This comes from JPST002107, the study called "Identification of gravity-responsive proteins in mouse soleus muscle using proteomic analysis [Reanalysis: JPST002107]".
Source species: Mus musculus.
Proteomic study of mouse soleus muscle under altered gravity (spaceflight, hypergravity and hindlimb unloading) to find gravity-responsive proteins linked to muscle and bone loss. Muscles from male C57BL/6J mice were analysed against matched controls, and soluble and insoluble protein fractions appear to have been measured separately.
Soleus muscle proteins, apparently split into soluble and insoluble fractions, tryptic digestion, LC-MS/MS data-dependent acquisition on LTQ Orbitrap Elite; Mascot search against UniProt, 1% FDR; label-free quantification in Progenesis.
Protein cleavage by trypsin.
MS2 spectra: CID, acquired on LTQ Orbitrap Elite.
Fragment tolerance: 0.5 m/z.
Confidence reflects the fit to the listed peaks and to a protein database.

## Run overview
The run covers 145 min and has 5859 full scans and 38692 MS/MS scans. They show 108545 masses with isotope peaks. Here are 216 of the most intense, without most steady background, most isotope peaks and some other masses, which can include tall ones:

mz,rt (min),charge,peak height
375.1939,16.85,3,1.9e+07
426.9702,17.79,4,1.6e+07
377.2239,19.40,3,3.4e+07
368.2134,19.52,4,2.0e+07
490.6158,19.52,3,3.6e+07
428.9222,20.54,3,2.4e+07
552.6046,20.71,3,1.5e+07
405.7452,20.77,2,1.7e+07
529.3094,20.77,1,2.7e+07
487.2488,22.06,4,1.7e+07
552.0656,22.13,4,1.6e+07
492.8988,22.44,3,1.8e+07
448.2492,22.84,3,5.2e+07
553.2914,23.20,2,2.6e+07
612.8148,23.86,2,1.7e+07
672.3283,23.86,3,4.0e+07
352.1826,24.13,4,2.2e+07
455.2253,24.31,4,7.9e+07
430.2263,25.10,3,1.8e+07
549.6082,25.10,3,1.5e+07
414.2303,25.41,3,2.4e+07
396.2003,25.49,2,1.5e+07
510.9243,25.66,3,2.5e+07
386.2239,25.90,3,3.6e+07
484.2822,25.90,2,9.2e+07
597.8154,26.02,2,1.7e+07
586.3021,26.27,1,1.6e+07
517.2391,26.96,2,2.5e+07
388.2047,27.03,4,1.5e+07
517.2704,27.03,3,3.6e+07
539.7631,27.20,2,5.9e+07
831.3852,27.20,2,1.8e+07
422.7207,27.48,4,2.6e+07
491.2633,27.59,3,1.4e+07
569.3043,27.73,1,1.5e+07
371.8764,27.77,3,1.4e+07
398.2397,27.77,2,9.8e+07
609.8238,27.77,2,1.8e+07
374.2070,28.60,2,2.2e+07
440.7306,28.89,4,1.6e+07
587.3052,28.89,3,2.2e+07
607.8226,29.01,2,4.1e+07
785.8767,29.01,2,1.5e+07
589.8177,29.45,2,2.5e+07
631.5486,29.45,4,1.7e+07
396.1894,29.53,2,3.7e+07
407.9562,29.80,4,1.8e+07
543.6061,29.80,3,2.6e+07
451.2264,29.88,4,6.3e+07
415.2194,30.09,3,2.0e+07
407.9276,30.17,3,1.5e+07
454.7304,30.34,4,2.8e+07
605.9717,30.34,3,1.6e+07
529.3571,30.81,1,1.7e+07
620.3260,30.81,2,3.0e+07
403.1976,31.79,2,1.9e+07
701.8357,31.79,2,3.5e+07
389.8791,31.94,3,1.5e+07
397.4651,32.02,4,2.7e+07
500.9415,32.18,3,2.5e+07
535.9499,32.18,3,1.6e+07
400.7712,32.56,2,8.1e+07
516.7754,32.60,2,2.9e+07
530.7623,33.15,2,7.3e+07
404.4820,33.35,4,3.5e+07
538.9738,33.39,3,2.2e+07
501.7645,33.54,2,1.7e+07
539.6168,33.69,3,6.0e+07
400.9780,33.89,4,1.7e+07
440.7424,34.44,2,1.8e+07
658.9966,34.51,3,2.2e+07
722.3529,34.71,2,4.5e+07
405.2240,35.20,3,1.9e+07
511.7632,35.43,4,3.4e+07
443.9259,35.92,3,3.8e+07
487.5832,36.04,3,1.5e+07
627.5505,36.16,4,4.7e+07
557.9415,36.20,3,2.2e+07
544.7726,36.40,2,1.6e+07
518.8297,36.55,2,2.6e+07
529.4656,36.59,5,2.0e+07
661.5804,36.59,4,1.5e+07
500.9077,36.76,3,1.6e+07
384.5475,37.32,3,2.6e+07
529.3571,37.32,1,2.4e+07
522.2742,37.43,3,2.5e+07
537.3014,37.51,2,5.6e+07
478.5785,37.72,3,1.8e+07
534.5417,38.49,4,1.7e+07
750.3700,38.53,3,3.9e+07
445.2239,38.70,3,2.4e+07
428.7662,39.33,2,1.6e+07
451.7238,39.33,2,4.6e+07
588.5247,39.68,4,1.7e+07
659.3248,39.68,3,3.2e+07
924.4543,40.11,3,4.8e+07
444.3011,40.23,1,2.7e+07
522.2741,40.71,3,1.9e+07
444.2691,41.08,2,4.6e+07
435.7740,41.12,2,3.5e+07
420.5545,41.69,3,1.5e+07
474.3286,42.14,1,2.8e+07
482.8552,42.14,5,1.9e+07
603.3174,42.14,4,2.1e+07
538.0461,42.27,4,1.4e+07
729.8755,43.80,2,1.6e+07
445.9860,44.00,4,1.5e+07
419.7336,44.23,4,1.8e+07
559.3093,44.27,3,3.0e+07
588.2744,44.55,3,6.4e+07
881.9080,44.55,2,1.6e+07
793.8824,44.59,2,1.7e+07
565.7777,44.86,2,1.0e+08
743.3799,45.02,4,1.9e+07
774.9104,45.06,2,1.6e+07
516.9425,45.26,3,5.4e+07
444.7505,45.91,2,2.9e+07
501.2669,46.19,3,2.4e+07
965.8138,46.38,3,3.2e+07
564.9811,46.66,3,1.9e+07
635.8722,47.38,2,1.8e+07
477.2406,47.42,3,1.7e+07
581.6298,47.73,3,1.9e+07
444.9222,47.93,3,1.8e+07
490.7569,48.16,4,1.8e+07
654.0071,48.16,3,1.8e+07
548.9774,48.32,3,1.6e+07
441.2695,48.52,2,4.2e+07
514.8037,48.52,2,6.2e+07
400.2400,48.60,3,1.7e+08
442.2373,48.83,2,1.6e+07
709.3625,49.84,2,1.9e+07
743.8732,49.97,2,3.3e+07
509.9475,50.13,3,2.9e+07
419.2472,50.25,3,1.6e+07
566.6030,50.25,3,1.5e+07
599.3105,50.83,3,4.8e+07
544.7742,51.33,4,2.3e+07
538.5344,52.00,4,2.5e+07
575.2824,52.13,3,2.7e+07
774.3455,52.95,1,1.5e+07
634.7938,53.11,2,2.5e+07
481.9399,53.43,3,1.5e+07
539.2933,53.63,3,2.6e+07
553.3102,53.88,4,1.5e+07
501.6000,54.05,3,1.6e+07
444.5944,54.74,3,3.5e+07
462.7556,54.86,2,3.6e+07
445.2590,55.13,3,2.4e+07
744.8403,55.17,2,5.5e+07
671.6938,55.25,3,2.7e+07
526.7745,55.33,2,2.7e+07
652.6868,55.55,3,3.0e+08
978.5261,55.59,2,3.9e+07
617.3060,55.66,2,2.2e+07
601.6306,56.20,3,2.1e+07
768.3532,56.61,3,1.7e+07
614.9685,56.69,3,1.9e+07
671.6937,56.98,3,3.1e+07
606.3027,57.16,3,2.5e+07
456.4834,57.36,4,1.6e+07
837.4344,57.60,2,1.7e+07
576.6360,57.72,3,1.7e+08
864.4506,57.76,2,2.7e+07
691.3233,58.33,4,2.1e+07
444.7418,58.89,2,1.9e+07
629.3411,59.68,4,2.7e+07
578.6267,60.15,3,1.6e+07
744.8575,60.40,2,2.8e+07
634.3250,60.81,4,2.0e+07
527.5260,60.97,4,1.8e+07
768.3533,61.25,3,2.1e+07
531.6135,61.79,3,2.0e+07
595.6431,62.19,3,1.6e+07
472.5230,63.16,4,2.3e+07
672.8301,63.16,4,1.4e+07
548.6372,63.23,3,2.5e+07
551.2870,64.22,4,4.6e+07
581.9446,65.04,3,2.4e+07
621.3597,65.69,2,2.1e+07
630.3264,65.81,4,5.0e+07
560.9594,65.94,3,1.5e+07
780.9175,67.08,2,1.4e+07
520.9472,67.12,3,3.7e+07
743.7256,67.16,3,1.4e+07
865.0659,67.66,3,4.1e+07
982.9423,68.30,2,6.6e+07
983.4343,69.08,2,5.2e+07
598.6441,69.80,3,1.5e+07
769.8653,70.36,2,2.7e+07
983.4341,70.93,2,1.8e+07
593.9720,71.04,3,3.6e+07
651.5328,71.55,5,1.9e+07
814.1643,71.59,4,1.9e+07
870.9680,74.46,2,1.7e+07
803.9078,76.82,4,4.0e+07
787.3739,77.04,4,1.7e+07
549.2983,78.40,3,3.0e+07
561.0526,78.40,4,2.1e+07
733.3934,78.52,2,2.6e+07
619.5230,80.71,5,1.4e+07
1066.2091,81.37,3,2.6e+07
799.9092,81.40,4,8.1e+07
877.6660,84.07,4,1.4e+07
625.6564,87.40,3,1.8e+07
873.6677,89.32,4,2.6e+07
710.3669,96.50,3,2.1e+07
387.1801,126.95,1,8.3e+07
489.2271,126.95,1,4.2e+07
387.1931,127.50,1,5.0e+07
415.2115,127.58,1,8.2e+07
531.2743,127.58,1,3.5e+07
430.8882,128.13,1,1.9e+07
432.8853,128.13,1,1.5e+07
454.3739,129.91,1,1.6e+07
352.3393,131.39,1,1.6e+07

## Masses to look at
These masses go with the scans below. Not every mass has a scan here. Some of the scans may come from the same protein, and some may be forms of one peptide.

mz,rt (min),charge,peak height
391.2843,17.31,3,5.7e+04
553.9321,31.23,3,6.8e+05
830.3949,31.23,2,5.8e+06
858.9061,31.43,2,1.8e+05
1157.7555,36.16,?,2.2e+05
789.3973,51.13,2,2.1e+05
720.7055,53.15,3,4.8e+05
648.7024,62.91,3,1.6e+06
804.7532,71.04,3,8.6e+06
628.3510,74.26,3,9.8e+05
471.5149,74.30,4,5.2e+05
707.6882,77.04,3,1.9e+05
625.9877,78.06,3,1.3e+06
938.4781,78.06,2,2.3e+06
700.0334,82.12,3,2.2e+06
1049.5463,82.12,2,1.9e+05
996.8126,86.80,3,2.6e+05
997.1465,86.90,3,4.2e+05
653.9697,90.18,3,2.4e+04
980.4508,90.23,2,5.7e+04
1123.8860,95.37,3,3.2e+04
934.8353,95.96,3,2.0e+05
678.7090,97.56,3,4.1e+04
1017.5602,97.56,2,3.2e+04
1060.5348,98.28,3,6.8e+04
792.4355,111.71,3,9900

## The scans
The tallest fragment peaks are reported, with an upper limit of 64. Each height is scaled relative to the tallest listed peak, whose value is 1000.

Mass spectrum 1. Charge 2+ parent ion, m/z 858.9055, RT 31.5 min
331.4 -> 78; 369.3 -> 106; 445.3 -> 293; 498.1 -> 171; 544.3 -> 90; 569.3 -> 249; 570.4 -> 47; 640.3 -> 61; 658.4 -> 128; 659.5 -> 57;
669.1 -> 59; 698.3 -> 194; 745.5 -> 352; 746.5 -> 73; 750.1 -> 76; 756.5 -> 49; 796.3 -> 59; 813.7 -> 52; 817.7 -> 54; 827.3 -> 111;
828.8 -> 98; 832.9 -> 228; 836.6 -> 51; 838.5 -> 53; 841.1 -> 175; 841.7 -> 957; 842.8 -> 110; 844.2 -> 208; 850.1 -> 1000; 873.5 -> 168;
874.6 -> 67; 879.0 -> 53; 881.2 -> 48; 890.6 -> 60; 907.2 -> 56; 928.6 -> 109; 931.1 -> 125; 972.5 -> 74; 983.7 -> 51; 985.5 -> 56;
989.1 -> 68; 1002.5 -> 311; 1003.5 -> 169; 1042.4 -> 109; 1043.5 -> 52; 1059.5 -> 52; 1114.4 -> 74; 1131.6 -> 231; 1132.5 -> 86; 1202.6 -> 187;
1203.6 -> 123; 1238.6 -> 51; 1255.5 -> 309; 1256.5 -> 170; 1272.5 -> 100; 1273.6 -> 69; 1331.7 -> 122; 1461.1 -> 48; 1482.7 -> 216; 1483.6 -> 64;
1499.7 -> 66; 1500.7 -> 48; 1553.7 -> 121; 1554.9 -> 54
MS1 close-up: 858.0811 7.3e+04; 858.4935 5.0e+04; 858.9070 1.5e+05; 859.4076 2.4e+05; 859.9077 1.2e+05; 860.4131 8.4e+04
Matched peaks: 331.4 -> y3, 445.3 -> y4, 544.3 -> y5, 658.4 -> y6, 745.5 -> y7, 873.5 -> y8, 1002.5 -> y9, 1131.6 -> y10, 1202.6 -> y11, 1331.7 -> y12, 972.5 -> b8, 1059.5 -> b9, 1272.5 -> b11, 985.5 -> y9-NH3, 369.3 -> b3-NH3, 498.1 -> b4-NH3, 569.3 -> b5-NH3, 698.3 -> b6-NH3, 827.3 -> b7-NH3, 1042.4 -> b9-NH3, 1255.5 -> b11-NH3, 1482.7 -> b13-NH3, 1553.7 -> b14-NH3, 850.1 -> parent-H2O 2+, 570.4 -> b5-NH3 iso1, 659.5 -> y6 iso1, 746.5 -> y7 iso1, 874.6 -> y8 iso1, 1003.5 -> y9 iso1, 1043.5 -> b9-NH3 iso1, 1132.5 -> y10 iso1, 1203.6 -> y11 iso1, 1256.5 -> b11-NH3 iso1, 1273.6 -> b11 iso1, 1483.6 -> b13-NH3 iso1
Best match: QAE(+57.02)EAEEQSNVNLAK 40%; or (+57.02)-QAEEAEEQSNVNLAK 15%; or another sequence or form 45%
Protein: Myosin-1 (Myh1, Q5SX40) (or a close relative), if the peptide is right

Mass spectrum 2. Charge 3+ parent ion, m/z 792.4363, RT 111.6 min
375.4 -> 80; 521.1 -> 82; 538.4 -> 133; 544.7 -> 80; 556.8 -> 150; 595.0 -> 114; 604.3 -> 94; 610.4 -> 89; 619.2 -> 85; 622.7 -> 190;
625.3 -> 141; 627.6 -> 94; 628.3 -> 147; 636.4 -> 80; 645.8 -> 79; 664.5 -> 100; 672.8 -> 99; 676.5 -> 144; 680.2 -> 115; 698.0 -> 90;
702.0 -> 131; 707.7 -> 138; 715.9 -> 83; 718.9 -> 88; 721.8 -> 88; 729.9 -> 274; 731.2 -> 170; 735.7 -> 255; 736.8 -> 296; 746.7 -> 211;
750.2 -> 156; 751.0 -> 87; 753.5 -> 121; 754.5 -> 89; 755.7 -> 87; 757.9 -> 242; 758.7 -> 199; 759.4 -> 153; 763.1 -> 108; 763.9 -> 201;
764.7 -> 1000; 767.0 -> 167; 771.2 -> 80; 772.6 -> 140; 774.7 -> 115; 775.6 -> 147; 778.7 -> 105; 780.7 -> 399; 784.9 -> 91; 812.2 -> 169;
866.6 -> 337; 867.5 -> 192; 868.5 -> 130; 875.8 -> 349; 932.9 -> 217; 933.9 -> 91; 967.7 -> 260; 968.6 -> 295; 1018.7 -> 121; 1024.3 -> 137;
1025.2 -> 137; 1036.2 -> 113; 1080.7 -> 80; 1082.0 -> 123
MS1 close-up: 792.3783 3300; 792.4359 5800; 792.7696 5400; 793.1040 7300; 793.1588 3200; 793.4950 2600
Matched peaks: 375.4 -> y3, 538.4 -> y4, 625.3 -> y5, 753.5 -> y6, 866.6 -> y7, 875.8 -> y14 2+, 967.7 -> y16 2+, 645.8 -> y16 3+, 1024.3 -> y17 2+, 1080.7 -> y18 2+, 812.2 -> b14 2+, 867.5 -> y7 iso1
Best match: QSILAIQNEVEK(+57.02)VIQSYSIR 40%; or QSILAIQNE(+57.02)VEKVIQSYSIR 20%; or QSILAIQNEVE(+57.02)KVIQSYSIR 10%; or another sequence or form 30%
Protein: Alpha-actinin-2 (Actn2, Q9JI91), if the peptide is right

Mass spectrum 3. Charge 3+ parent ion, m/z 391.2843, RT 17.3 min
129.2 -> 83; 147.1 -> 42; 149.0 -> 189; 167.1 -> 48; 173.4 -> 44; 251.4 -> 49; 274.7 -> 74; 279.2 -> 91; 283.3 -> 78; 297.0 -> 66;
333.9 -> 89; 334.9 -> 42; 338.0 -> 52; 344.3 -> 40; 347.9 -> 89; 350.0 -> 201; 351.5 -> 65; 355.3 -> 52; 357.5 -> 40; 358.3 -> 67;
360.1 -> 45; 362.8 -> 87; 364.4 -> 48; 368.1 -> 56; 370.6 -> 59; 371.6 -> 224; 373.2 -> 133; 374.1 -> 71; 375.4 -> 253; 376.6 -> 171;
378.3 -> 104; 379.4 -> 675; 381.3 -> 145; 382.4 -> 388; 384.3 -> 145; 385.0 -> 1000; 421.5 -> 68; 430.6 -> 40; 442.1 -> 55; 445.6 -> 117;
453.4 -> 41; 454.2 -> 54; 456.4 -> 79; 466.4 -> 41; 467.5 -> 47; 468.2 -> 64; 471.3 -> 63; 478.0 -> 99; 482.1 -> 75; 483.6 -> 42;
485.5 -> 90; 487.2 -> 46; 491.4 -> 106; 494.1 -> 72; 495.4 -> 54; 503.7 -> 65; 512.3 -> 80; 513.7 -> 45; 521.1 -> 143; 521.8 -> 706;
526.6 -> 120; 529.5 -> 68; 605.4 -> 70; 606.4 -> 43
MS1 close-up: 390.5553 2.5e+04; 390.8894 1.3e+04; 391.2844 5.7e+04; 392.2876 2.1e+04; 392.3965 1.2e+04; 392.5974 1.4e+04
Matched peaks: -
Best match: no reliable match

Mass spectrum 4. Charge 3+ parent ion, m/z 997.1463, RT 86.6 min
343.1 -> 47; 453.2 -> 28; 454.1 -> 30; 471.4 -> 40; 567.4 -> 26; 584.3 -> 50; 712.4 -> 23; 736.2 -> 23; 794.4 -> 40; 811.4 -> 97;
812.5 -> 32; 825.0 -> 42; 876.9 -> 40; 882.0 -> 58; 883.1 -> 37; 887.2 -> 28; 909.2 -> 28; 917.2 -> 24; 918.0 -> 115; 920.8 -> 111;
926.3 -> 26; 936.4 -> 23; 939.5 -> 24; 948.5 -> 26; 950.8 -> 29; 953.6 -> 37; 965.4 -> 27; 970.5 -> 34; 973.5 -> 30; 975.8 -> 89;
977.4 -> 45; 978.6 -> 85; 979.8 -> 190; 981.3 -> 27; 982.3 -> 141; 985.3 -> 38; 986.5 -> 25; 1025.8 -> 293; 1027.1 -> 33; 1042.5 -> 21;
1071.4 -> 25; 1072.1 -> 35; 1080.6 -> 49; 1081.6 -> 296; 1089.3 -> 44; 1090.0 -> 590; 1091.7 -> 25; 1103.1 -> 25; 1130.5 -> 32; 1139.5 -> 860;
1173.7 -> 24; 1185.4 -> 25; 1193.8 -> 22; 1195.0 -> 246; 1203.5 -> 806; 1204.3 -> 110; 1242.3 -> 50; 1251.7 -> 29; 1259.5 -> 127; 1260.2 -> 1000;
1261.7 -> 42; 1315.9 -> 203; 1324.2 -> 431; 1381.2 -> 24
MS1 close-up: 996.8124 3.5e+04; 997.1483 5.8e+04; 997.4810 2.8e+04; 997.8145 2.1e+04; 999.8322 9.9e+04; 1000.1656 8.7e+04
Matched peaks: 825.0 -> y14 2+, 918.0 -> y16 2+, 982.3 -> y17 2+, 1025.8 -> y18 2+, 1090.0 -> y19 2+, 1139.5 -> y20 2+, 1203.5 -> y21 2+, 1260.2 -> y22 2+, 1324.2 -> y23 2+, 920.8 -> y24 3+, 343.1 -> b3, 471.4 -> b4, 584.3 -> b5, 712.4 -> b6, 811.4 -> b7, 939.5 -> b8, 453.2 -> b4-H2O, 567.4 -> b5-NH3, 794.4 -> b7-NH3, 1195.0 -> y21-H2O 2+ or y21-NH3 2+, 812.5 -> b7 iso1
Best match: NDLQLQVQSEADSLADAEERC(+57.02)DQ(+0.98)LIK 55%; or another sequence or form 45%
Protein: Myosin-1 (Myh1, Q5SX40), if the peptide is right

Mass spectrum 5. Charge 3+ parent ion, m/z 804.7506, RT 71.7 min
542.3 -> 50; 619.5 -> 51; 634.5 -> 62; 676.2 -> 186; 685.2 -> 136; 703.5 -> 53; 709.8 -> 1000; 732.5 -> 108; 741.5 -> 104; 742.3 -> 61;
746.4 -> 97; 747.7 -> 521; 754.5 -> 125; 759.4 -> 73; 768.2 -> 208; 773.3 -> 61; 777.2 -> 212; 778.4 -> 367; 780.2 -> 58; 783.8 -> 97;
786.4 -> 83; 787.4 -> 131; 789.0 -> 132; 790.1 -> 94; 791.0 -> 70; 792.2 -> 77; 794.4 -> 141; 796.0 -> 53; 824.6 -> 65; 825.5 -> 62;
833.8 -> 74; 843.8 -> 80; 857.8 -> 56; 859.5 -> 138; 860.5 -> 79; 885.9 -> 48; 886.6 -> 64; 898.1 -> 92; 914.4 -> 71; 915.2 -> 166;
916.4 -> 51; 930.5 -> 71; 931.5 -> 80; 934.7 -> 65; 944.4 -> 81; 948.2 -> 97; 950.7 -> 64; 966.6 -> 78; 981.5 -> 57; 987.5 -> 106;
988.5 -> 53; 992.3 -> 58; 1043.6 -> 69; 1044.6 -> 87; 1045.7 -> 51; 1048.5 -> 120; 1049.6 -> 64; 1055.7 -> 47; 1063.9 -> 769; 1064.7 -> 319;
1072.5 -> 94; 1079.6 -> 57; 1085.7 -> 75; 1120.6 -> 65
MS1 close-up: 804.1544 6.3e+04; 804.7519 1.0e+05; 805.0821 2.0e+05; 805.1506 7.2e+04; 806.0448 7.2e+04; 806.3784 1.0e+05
Matched peaks: 931.5 -> y8, 1044.6 -> y9, 1063.9 -> y19 2+, 709.8 -> y19 3+, 1120.6 -> y20 2+, 747.7 -> y20 3+, 685.2 -> b13 2+, 741.5 -> b14 2+, 777.2 -> b15 2+, 732.5 -> b14-H2O 2+, 1045.7 -> y9 iso1
Best match: ATLPEADGERQSILAIQN(+0.98)EVEK 25%; or ATLPEADGERQ(+0.98)SILAIQNEVEK 20%; or ATLPEADGERQSILAIQNEVEK at M+1 15%; or ATLPEADGERQSILAIQ(+0.98)NEVEK 10%; or another sequence or form 30%
Protein: Alpha-actinin-2 (Actn2, Q9JI91), if the peptide is right

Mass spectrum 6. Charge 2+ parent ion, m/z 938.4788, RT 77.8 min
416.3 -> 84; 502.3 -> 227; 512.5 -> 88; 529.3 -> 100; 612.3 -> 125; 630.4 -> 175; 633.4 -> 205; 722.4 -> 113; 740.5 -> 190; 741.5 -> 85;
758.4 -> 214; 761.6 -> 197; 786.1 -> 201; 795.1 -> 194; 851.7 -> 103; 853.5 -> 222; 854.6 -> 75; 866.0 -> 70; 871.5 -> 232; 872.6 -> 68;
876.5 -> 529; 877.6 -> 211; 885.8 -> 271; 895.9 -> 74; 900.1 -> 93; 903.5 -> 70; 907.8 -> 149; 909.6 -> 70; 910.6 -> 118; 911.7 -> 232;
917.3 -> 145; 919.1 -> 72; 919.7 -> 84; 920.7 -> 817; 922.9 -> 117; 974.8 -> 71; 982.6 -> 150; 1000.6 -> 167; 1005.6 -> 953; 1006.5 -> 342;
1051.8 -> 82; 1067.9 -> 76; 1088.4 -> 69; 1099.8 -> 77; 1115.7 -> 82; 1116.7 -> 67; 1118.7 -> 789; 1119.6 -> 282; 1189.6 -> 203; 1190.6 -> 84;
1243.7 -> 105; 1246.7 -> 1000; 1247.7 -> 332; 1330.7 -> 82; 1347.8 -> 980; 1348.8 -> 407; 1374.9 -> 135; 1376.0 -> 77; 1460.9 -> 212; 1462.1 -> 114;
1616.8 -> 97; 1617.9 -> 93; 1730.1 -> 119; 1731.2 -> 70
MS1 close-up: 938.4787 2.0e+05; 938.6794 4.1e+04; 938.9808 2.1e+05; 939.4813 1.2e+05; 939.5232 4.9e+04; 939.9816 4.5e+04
Matched peaks: 502.3 -> y4, 633.4 -> y5, 761.6 -> y6, 876.5 -> y7, 1005.6 -> y8, 1118.7 -> y9, 1189.6 -> y10, 1246.7 -> y11, 1347.8 -> y12, 1460.9 -> y13, 795.1 -> y14 2+, 851.7 -> y15 2+, 416.3 -> b4, 529.3 -> b5, 630.4 -> b6, 758.4 -> b8, 871.5 -> b9, 1000.6 -> b10, 1115.7 -> b11, 1243.7 -> b12, 1374.9 -> b13, 1616.8 -> b15, 1730.1 -> b16, 1330.7 -> y12-NH3, 786.1 -> y14-H2O 2+, 512.5 -> b5-NH3, 740.5 -> b8-H2O, 853.5 -> b9-H2O, 982.6 -> b10-H2O, 872.6 -> b9 iso1, 877.6 -> y7 iso1, 1006.5 -> y8 iso1, 1116.7 -> b11 iso1, 1119.6 -> y9 iso1, 1190.6 -> y10 iso1, 1247.7 -> y11 iso1, 1348.8 -> y12 iso1, 1376.0 -> b13 iso1, 1617.9 -> b15 iso1, 1731.2 -> b16 iso1
Best match: SSIQITGALEDQMNQLK 99%
Protein: Alpha-actinin-2 (Actn2, Q9JI91)

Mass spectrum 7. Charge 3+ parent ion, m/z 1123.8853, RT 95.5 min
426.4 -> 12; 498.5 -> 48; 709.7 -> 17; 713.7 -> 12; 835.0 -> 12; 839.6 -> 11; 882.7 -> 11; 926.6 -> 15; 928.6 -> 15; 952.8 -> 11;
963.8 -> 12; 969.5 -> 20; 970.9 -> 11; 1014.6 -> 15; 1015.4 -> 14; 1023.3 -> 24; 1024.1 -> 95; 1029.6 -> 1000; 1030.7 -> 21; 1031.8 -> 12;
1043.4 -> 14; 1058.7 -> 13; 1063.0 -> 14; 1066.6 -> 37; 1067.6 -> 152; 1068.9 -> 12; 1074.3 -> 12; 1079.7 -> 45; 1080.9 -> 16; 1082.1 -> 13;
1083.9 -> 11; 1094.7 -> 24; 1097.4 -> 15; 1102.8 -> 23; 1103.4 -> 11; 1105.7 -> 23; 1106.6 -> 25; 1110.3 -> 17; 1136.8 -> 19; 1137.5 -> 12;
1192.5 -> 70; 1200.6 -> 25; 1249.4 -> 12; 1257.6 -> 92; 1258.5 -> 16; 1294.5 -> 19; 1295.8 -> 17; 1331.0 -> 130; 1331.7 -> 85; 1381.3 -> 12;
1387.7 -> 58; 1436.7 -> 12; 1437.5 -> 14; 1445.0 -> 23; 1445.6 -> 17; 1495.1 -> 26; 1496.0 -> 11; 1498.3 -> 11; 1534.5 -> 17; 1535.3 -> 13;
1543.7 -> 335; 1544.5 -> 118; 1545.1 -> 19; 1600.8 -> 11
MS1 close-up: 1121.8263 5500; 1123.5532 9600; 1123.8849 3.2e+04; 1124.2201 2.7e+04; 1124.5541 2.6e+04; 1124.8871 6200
Matched peaks: 498.5 -> y4, 1331.0 -> y23 2+, 1387.7 -> y24 2+, 1445.0 -> y25 2+, 1495.1 -> y26 2+, 1543.7 -> y27 2+, 1067.6 -> y28 3+, 969.5 -> b9
Best match: GIIPTNLFLQ(+0.98)DEDEDEDELAGKSPEDLPLR 35%; or GIIPTNLFLQDEDEDEDELAGKSPEDLPLR at M+1 35%; or another sequence or form 30%
Protein: Wolframin (Wfs1, P56695), if the peptide is right

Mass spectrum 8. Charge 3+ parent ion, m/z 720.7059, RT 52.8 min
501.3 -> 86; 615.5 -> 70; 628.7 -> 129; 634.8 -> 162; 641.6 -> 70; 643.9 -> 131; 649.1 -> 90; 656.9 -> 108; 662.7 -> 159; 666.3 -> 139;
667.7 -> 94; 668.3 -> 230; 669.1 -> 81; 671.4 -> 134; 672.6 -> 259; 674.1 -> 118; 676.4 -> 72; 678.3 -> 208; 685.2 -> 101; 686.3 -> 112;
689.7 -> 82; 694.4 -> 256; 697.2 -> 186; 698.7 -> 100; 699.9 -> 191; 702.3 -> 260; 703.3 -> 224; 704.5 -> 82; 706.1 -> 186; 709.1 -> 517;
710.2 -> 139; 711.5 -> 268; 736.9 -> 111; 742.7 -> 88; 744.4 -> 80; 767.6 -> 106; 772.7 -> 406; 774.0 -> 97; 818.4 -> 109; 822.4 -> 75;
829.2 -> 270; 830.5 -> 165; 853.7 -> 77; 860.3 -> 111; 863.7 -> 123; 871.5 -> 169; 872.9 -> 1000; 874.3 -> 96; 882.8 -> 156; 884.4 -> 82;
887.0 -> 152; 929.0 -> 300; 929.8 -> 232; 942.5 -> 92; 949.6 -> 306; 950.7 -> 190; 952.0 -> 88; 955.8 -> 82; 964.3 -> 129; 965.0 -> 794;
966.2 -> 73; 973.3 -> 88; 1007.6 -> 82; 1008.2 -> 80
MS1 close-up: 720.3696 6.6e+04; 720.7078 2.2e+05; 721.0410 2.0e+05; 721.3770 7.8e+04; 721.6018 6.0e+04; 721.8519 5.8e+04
Matched peaks: 501.3 -> y4, 871.5 -> y7, 767.6 -> y12 2+, 884.4 -> b8, 774.0 -> b13 2+, 830.5 -> b14 2+, 887.0 -> b15 2+, 1007.6 -> b17 2+, 853.7 -> y7-H2O
Best match: ASTHETWAYGK(+57.02)EQILLQK 35%; or another sequence or form 65%
Protein: Alpha-actinin-2 (Actn2, Q9JI91), if the peptide is right

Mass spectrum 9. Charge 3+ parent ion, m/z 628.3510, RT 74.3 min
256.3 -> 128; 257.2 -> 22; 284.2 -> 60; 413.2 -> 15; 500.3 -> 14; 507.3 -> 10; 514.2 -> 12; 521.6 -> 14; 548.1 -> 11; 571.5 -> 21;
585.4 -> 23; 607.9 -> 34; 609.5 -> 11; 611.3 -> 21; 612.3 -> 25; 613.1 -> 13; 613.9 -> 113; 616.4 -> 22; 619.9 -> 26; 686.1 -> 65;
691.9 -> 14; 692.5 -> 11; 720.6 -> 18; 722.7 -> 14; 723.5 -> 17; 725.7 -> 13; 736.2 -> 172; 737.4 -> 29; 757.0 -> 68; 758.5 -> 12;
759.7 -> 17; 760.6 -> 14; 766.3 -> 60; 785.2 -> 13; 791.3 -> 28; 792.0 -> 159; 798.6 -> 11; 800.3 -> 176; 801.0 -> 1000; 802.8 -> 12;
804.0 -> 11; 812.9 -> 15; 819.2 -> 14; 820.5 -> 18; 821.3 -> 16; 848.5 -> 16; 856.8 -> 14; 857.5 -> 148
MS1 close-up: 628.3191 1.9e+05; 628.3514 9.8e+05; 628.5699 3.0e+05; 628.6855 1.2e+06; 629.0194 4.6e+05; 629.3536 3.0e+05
Matched peaks: 571.5 -> y9 2+, 736.2 -> y12 2+, 800.3 -> y13 2+, 284.2 -> b2, 619.9 -> y10-H2O 2+, 256.3 -> a2
Best match: (+57.02)-LLETIDQLHLEFAKR 85%; or another sequence or form 15%
Protein: Alpha-actinin-2 (Actn2, Q9JI91)

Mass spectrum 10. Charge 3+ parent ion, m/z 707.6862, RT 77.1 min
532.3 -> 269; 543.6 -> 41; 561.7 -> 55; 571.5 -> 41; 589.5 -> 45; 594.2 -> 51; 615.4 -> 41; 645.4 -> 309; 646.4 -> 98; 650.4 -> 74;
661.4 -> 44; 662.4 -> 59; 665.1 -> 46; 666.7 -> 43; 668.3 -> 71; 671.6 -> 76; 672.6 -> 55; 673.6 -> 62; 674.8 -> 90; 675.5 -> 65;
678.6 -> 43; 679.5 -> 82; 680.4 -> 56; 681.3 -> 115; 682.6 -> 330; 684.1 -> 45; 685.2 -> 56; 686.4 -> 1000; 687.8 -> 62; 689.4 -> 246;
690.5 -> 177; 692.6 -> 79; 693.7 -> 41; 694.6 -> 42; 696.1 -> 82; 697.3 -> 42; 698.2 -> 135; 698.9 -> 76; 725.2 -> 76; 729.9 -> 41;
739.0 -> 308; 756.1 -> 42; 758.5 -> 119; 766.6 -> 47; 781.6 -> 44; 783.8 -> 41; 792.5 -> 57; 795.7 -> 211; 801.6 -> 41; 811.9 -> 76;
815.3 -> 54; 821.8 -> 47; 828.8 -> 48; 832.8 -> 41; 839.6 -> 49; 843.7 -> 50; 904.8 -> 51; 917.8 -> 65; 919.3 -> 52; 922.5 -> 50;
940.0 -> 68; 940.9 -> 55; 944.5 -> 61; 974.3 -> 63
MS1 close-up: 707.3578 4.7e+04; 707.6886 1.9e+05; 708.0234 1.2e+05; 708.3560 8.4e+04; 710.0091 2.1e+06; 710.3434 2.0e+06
Matched peaks: 532.3 -> y4, 645.4 -> y5, 758.5 -> y6, 944.5 -> y7, 682.6 -> b11 2+, 739.0 -> b12 2+, 795.7 -> b13 2+, 681.3 -> b6-H2O, 674.8 -> y10-NH3 2+ or y10-H2O 2+, 646.4 -> y5 iso1
Best match: LEQAEKGYEEWLLN(+0.98)EIR 90%
Protein: Alpha-actinin-2 (Actn2, Q9JI91) (or a close relative)

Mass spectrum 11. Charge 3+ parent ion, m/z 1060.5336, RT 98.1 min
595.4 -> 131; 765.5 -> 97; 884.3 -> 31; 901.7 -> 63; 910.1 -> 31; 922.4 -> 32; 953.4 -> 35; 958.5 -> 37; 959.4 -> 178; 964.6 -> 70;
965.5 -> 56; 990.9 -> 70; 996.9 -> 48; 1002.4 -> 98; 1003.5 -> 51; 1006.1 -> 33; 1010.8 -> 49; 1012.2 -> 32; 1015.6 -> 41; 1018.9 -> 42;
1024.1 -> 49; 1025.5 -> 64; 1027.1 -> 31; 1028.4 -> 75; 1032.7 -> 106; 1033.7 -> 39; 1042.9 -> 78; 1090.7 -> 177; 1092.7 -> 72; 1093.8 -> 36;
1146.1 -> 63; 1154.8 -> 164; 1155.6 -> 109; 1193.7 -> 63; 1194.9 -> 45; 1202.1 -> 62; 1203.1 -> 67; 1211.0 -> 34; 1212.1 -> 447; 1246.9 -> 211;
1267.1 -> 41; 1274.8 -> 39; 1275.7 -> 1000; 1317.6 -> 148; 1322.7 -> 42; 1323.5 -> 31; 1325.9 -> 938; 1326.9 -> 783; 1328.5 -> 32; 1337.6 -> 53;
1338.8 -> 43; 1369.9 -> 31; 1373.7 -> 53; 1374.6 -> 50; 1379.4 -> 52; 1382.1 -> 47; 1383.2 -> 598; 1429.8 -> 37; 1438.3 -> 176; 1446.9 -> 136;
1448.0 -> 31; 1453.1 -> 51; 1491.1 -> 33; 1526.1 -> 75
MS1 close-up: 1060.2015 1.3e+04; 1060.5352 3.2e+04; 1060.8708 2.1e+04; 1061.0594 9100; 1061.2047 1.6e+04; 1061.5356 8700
Matched peaks: 901.7 -> y7, 1193.7 -> y9, 1322.7 -> y10, 1032.7 -> y16 2+, 1090.7 -> y17 2+, 1154.8 -> y18 2+, 1212.1 -> y19 2+, 1246.9 -> y20 2+, 1275.7 -> y21 2+, 1325.9 -> y22 2+, 1446.9 -> y24 2+, 1317.6 -> y22-NH3 2+ or y22-H2O 2+, 1323.5 -> y10 iso1
Best match: SSIQITGALEDQMNQLKQ(+0.98)YEHNIINYK 30%; or SSIQITGALEDQMNQLKQYEHNIIN(+0.98)YK 20%; or SSIQITGALEDQMNQLKQYEHN(+0.98)IINYK 20%; or SSIQITGALEDQMNQLKQYEHNIINYK at M+1 10%; or another sequence or form 20%
Protein: Alpha-actinin-2 (Actn2, Q9JI91), if the peptide is right

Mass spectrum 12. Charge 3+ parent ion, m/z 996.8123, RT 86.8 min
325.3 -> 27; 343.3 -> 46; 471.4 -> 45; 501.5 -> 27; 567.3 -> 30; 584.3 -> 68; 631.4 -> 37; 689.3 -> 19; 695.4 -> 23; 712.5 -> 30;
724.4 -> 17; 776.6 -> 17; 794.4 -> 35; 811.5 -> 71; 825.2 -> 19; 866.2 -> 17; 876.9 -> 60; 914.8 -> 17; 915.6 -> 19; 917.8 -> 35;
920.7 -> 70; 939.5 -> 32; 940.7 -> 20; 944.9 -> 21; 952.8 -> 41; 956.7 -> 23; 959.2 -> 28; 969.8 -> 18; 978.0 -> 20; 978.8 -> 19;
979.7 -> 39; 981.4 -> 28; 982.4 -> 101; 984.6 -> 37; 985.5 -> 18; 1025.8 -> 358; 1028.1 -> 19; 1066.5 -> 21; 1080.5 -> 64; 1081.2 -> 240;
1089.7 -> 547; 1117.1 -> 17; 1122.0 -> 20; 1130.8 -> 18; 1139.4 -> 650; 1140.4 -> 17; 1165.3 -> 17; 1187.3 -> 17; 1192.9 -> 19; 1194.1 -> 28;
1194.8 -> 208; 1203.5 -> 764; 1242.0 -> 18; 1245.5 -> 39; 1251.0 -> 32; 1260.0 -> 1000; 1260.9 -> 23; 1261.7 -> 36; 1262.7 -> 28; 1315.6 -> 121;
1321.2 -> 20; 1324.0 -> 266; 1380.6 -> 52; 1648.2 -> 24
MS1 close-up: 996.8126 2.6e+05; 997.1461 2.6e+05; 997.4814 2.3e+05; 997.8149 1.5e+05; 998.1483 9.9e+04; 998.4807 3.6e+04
Matched peaks: 501.5 -> y4, 1261.7 -> y10, 631.4 -> y10 2+, 982.4 -> y17 2+, 1025.8 -> y18 2+, 1089.7 -> y19 2+, 1139.4 -> y20 2+, 1203.5 -> y21 2+, 1260.0 -> y22 2+, 1324.0 -> y23 2+, 343.3 -> b3, 471.4 -> b4, 584.3 -> b5, 712.5 -> b6, 811.5 -> b7, 939.5 -> b8, 1081.2 -> y19-NH3 2+, 1194.1 -> y21-H2O 2+, 1315.6 -> y23-NH3 2+, 325.3 -> b3-H2O, 567.3 -> b5-NH3, 695.4 -> b6-NH3, 794.4 -> b7-NH3, 1262.7 -> y10 iso1
Best match: NDLQLQVQSEADSLADAEERC(+57.02)DQLIK 99%
Protein: Myosin-1 (Myh1, Q5SX40)

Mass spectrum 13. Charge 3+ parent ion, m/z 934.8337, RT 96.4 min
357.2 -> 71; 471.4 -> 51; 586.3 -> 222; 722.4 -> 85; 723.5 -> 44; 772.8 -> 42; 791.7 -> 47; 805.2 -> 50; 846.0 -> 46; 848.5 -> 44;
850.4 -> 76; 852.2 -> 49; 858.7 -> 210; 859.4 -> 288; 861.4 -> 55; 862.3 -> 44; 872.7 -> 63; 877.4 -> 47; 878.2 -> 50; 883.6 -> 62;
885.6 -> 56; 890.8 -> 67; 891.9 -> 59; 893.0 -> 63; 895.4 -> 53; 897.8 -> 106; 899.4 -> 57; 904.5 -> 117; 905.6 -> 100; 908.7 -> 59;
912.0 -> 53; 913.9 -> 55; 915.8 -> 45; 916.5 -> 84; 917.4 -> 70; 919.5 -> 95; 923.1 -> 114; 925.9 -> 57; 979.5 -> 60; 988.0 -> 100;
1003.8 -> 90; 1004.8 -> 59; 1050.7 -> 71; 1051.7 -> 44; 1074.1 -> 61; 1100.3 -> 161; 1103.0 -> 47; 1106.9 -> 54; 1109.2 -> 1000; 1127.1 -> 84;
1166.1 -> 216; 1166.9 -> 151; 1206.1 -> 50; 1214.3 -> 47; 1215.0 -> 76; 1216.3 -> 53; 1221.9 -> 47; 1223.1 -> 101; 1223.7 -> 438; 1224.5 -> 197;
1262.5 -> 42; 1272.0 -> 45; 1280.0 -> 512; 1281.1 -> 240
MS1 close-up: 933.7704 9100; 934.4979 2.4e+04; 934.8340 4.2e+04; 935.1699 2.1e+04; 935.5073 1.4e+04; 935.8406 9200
Matched peaks: 357.2 -> y3, 722.4 -> y6, 850.4 -> y7, 979.5 -> y8, 1050.7 -> y9, 861.4 -> y15 2+, 1003.8 -> y18 2+, 1223.7 -> y22 2+, 858.7 -> y23 3+, 471.4 -> b4, 586.3 -> b5, 912.0 -> b17 2+, 1109.2 -> b20 2+, 1223.1 -> b22 2+, 1280.0 -> b23 2+, 723.5 -> y6 iso1, 1051.7 -> y9 iso1
Best match: LNKDDPIGNINLAMEIAEKHLDIPK at M+1 55%; or LNKDDPIGN(+0.98)INLAMEIAEKHLDIPK 15%; or LNKDDPIGNIN(+0.98)LAMEIAEKHLDIPK 10%; or another sequence or form 20%
Protein: Alpha-actinin-2 (Actn2, Q9JI91)

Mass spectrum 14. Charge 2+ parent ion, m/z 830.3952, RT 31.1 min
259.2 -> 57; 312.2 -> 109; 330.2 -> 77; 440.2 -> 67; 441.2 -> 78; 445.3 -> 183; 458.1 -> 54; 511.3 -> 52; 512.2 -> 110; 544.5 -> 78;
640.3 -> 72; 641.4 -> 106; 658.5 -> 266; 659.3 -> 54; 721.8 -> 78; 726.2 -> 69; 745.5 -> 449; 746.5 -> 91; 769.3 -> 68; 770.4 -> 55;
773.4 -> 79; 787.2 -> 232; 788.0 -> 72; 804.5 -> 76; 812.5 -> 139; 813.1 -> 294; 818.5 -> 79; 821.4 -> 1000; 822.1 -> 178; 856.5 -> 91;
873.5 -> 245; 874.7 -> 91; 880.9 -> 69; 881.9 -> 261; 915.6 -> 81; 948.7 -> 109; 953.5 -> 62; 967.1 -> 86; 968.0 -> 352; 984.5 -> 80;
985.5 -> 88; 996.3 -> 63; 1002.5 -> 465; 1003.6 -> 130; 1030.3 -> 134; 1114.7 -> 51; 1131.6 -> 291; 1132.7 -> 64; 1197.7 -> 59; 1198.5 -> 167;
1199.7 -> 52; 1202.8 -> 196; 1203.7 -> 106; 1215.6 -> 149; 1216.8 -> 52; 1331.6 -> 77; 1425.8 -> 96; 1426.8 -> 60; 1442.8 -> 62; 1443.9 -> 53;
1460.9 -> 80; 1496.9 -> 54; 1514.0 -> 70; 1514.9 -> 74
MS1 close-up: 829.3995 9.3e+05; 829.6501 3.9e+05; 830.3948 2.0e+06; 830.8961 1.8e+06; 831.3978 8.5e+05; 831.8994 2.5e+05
Matched peaks: 445.3 -> y4, 544.5 -> y5, 658.5 -> y6, 745.5 -> y7, 873.5 -> y8, 1002.5 -> y9, 1131.6 -> y10, 1202.8 -> y11, 1331.6 -> y12, 1460.9 -> y13, 458.1 -> b4, 1215.6 -> b11, 856.5 -> y8-NH3, 1114.7 -> y10-NH3, 312.2 -> b3-NH3, 440.2 -> b4-H2O, 441.2 -> b4-NH3, 511.3 -> b5-H2O, 512.2 -> b5-NH3, 640.3 -> b6-H2O, 769.3 -> b7-H2O, 1197.7 -> b11-H2O, 1198.5 -> b11-NH3, 641.4 -> y6-NH3 or b6-NH3, 985.5 -> y9-NH3 or b9-NH3, 821.4 -> parent-H2O 2+, 659.3 -> y6 iso1, 746.5 -> y7 iso1, 1003.6 -> y9 iso1, 1132.7 -> y10 iso1, 1199.7 -> b11-NH3 iso1, 1203.7 -> y11 iso1, 1216.8 -> b11 iso1
Best match: QAEEAEEQSNVNLAK 99%
Protein: Myosin-1 (Myh1, Q5SX40) (or a close relative)

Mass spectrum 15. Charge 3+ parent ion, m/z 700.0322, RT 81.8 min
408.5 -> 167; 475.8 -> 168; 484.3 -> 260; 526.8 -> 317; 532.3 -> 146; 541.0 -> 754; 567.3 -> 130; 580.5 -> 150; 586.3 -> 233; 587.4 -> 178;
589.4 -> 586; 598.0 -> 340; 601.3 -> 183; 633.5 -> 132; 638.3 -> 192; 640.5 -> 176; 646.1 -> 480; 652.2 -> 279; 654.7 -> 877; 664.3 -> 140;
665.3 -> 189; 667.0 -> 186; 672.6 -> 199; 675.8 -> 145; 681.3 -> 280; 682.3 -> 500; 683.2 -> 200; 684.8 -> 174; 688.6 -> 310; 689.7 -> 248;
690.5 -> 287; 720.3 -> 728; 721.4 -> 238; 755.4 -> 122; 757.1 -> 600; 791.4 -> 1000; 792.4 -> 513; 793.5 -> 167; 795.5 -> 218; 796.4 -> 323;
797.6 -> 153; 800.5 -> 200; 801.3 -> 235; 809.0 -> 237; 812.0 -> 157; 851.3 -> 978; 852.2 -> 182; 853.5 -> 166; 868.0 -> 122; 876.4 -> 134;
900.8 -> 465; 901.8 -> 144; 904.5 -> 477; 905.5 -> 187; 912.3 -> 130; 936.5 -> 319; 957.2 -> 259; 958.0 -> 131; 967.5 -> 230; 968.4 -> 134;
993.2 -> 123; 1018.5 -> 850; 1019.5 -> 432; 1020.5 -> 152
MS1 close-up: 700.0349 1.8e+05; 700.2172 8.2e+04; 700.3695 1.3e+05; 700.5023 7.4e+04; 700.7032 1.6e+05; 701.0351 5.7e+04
Matched peaks: 589.4 -> y5, 720.3 -> y6, 791.4 -> y7, 904.5 -> y8, 1018.5 -> y9, 757.1 -> y14 2+, 936.5 -> y17 2+, 993.2 -> y18 2+, 586.3 -> b5, 796.4 -> b7, 967.5 -> b9, 484.3 -> b9 2+, 541.0 -> b10 2+, 598.0 -> b11 2+, 654.7 -> b12 2+, 755.4 -> b14 2+, 876.4 -> b16 2+, 721.4 -> y6 iso1, 792.4 -> y7 iso1, 797.6 -> b7 iso1, 905.5 -> y8 iso1, 968.4 -> b9 iso1, 1019.5 -> y9 iso1
Best match: LNKDDPIGNINLAMEIAEK 99%
Protein: Alpha-actinin-2 (Actn2, Q9JI91)

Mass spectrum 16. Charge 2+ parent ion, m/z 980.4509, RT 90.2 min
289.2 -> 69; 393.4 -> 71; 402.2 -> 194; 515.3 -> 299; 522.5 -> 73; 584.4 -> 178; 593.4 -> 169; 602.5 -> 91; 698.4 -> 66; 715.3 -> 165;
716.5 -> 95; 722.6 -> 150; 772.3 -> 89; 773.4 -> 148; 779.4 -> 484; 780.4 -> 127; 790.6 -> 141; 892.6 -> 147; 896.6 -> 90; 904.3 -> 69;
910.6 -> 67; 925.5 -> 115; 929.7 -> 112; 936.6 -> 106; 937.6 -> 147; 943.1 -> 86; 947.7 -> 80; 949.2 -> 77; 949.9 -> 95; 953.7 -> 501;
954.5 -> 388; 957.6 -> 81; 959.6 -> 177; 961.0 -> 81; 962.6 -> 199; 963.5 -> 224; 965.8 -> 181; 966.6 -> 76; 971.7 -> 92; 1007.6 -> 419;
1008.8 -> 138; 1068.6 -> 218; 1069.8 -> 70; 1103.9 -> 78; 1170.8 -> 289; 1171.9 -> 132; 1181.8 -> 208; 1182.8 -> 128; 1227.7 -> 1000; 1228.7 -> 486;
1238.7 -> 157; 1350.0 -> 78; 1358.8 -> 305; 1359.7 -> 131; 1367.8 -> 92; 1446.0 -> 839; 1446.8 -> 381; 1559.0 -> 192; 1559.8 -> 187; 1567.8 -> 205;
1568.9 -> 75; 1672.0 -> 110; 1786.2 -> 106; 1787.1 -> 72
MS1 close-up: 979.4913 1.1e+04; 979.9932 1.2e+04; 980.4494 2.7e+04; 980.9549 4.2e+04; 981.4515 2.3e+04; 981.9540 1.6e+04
Matched peaks: 393.4 -> y3, 522.5 -> y4, 593.4 -> y5, 722.6 -> y6, 779.4 -> y7, 892.6 -> y8, 1007.6 -> y9, 1170.8 -> y10, 1227.7 -> y11, 1358.8 -> y12, 1446.0 -> y13, 1559.0 -> y14, 1672.0 -> y15, 289.2 -> b2, 402.2 -> b3, 515.3 -> b4, 602.5 -> b5, 790.6 -> b7, 953.7 -> b8, 1068.6 -> b9, 1181.8 -> b10, 1238.7 -> b11, 1367.8 -> b12, 1567.8 -> b14, 584.4 -> b5-H2O, 772.3 -> b7-H2O, 1350.0 -> b12-H2O, 971.7 -> parent-H2O 2+, 780.4 -> y7 iso1, 1008.8 -> y9 iso1, 1171.9 -> y10 iso1, 1182.8 -> b10 iso1, 1228.7 -> y11 iso1, 1359.7 -> y12 iso1, 1559.8 -> y14 iso1, 1568.9 -> b14 iso1
Best match: (+57.02)-AC(+57.02)LISMGYDLGEAEFAR 85%; or another sequence or form 15%
Protein: Alpha-actinin-2 (Actn2, Q9JI91)

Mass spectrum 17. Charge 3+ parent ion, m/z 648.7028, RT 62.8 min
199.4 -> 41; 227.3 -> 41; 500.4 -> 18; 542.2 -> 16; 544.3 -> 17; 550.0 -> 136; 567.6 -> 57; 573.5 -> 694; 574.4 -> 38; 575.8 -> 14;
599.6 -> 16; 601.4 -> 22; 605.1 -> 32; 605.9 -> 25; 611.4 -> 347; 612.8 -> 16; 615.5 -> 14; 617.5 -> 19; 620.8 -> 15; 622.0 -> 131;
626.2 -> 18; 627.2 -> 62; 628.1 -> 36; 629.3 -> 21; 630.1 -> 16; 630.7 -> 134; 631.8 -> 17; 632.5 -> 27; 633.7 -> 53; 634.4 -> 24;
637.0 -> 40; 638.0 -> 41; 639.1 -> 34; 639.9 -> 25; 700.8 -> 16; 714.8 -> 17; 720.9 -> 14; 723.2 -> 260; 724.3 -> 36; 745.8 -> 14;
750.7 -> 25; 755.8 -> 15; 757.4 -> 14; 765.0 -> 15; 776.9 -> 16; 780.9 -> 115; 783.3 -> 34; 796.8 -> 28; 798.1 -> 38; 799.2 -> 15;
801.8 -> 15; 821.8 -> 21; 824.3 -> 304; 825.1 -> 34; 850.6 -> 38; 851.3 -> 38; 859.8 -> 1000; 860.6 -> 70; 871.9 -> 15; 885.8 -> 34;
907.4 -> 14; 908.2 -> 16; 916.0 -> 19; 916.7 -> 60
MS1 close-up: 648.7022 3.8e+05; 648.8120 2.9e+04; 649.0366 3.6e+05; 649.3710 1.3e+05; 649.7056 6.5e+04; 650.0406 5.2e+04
Matched peaks: 630.7 -> y10 2+, 723.2 -> y11 2+, 780.9 -> y12 2+, 824.3 -> y13 2+, 550.0 -> y13 3+, 859.8 -> y14 2+, 611.4 -> y15 3+, 227.3 -> b2, 622.0 -> b11 2+, 573.5 -> y4 or y14 3+
Best match: ILASDK(+57.02)PYILAEELRR 35%; or ILASDKPYILAEE(+57.02)LRR 20%; or ILASDKPYILAE(+57.02)ELRR 10%; or another sequence or form 35%
Protein: Alpha-actinin-2 (Actn2, Q9JI91), if the peptide is right

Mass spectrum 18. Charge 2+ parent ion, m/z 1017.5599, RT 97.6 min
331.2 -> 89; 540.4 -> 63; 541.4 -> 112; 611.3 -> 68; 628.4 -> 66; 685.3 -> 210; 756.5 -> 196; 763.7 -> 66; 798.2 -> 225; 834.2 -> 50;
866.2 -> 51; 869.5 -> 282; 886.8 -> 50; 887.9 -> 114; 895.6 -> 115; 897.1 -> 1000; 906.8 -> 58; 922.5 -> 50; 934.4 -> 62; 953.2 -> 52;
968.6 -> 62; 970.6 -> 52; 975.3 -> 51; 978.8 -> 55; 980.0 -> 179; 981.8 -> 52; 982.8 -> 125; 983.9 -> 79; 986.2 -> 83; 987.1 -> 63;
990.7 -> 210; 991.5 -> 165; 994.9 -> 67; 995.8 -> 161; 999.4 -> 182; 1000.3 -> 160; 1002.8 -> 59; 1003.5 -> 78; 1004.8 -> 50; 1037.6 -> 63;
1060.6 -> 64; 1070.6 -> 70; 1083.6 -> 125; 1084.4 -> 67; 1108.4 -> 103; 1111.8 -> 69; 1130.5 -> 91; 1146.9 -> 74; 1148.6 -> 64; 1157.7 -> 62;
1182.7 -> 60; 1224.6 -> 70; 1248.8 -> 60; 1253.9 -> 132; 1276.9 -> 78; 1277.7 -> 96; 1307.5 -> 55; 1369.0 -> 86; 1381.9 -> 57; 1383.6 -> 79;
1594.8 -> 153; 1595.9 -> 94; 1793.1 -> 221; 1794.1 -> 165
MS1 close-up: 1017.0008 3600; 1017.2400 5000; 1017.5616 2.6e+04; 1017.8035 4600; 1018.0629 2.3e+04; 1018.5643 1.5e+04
Matched peaks: 331.2 -> y3, 541.4 -> y5, 628.4 -> y6, 685.3 -> y7, 756.5 -> y8, 869.5 -> y9, 982.8 -> y10, 1083.6 -> y11, 1182.7 -> y12, 1253.9 -> y13, 1369.0 -> y14, 1594.8 -> y16, 798.2 -> y16 2+, 1793.1 -> y18, 897.1 -> y18 2+, 611.3 -> y6-NH3, 934.4 -> b9-NH3, 1148.6 -> b11-NH3, 983.9 -> y10 iso1, 1595.9 -> y16 iso1, 1794.1 -> y18 iso1
Best match: QIPTPEDAVTILAGSPLSPK 99%
Protein: Nascent polypeptide-associated complex subunit alpha, muscle-specific form (Naca, P70670)

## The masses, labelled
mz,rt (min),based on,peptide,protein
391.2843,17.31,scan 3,unassigned,-
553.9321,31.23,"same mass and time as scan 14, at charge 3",QAEEAEEQSNVNLAK,Myh1 (or a close relative)
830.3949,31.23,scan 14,QAEEAEEQSNVNLAK,Myh1 (or a close relative)
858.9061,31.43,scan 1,QAE(+57.02)EAEEQSNVNLAK (only a guess),"Myh1 (or a close relative), if the peptide is right"
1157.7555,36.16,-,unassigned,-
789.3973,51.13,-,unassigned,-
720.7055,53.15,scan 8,ASTHETWAYGK(+57.02)EQILLQK (only a guess),"Actn2, if the peptide is right"
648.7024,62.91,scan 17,ILASDK(+57.02)PYILAEELRR (only a guess),"Actn2, if the peptide is right"
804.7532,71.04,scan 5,ATLPEADGERQSILAIQN(+0.98)EVEK (only a guess),"Actn2, if the peptide is right"
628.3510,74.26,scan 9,(+57.02)-LLETIDQLHLEFAKR,Actn2
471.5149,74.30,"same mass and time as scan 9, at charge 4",(+57.02)-LLETIDQLHLEFAKR,Actn2
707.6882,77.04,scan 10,LEQAEKGYEEWLLN(+0.98)EIR,Actn2 (or a close relative)
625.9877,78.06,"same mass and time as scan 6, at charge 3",SSIQITGALEDQMNQLK,Actn2
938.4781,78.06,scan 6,SSIQITGALEDQMNQLK,Actn2
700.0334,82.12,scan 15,LNKDDPIGNINLAMEIAEK,Actn2
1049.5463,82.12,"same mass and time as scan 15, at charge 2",LNKDDPIGNINLAMEIAEK,Actn2
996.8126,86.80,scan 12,NDLQLQVQSEADSLADAEERC(+57.02)DQLIK,Myh1
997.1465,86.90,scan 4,NDLQLQVQSEADSLADAEERC(+57.02)DQ(+0.98)LIK (uncertain),"Myh1, if the peptide is right"
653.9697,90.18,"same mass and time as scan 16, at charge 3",(+57.02)-AC(+57.02)LISMGYDLGEAEFAR,Actn2
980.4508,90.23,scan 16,(+57.02)-AC(+57.02)LISMGYDLGEAEFAR,Actn2
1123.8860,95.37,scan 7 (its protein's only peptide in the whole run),GIIPTNLFLQ(+0.98)DEDEDEDELAGKSPEDLPLR (only a guess),"Wfs1, if the peptide is right (rests on one peptide)"
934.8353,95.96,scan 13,LNKDDPIGNINLAMEIAEKHLDIPK at M+1 (modification uncertain),Actn2
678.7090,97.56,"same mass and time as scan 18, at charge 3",QIPTPEDAVTILAGSPLSPK,Naca
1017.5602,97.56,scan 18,QIPTPEDAVTILAGSPLSPK,Naca
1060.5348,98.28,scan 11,SSIQITGALEDQMNQLKQ(+0.98)YEHNIINYK (only a guess),"Actn2, if the peptide is right"
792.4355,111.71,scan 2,QSILAIQNEVEK(+57.02)VIQSYSIR (only a guess),"Actn2, if the peptide is right"

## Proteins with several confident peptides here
- Scans 6, 9, 10, 13, 15 and 16: 6 peptides of Alpha-actinin-2 (Actn2, Q9JI91). These scans cover residues 203-227, 378-394, 510-524, 663-679 and 780-796 of its 894 residues. 1 of the peptides could also come from a close relative. Scans 2, 5, 8, 11 and 17 may belong here too.
- Scans 12 and 14: 2 peptides of Myosin-1 (Myh1, Q5SX40). These scans cover residues 892-917 and 1888-1902 of its 1942 residues. 1 of the peptides could also come from a close relative. Scans 1 and 4 may belong here too.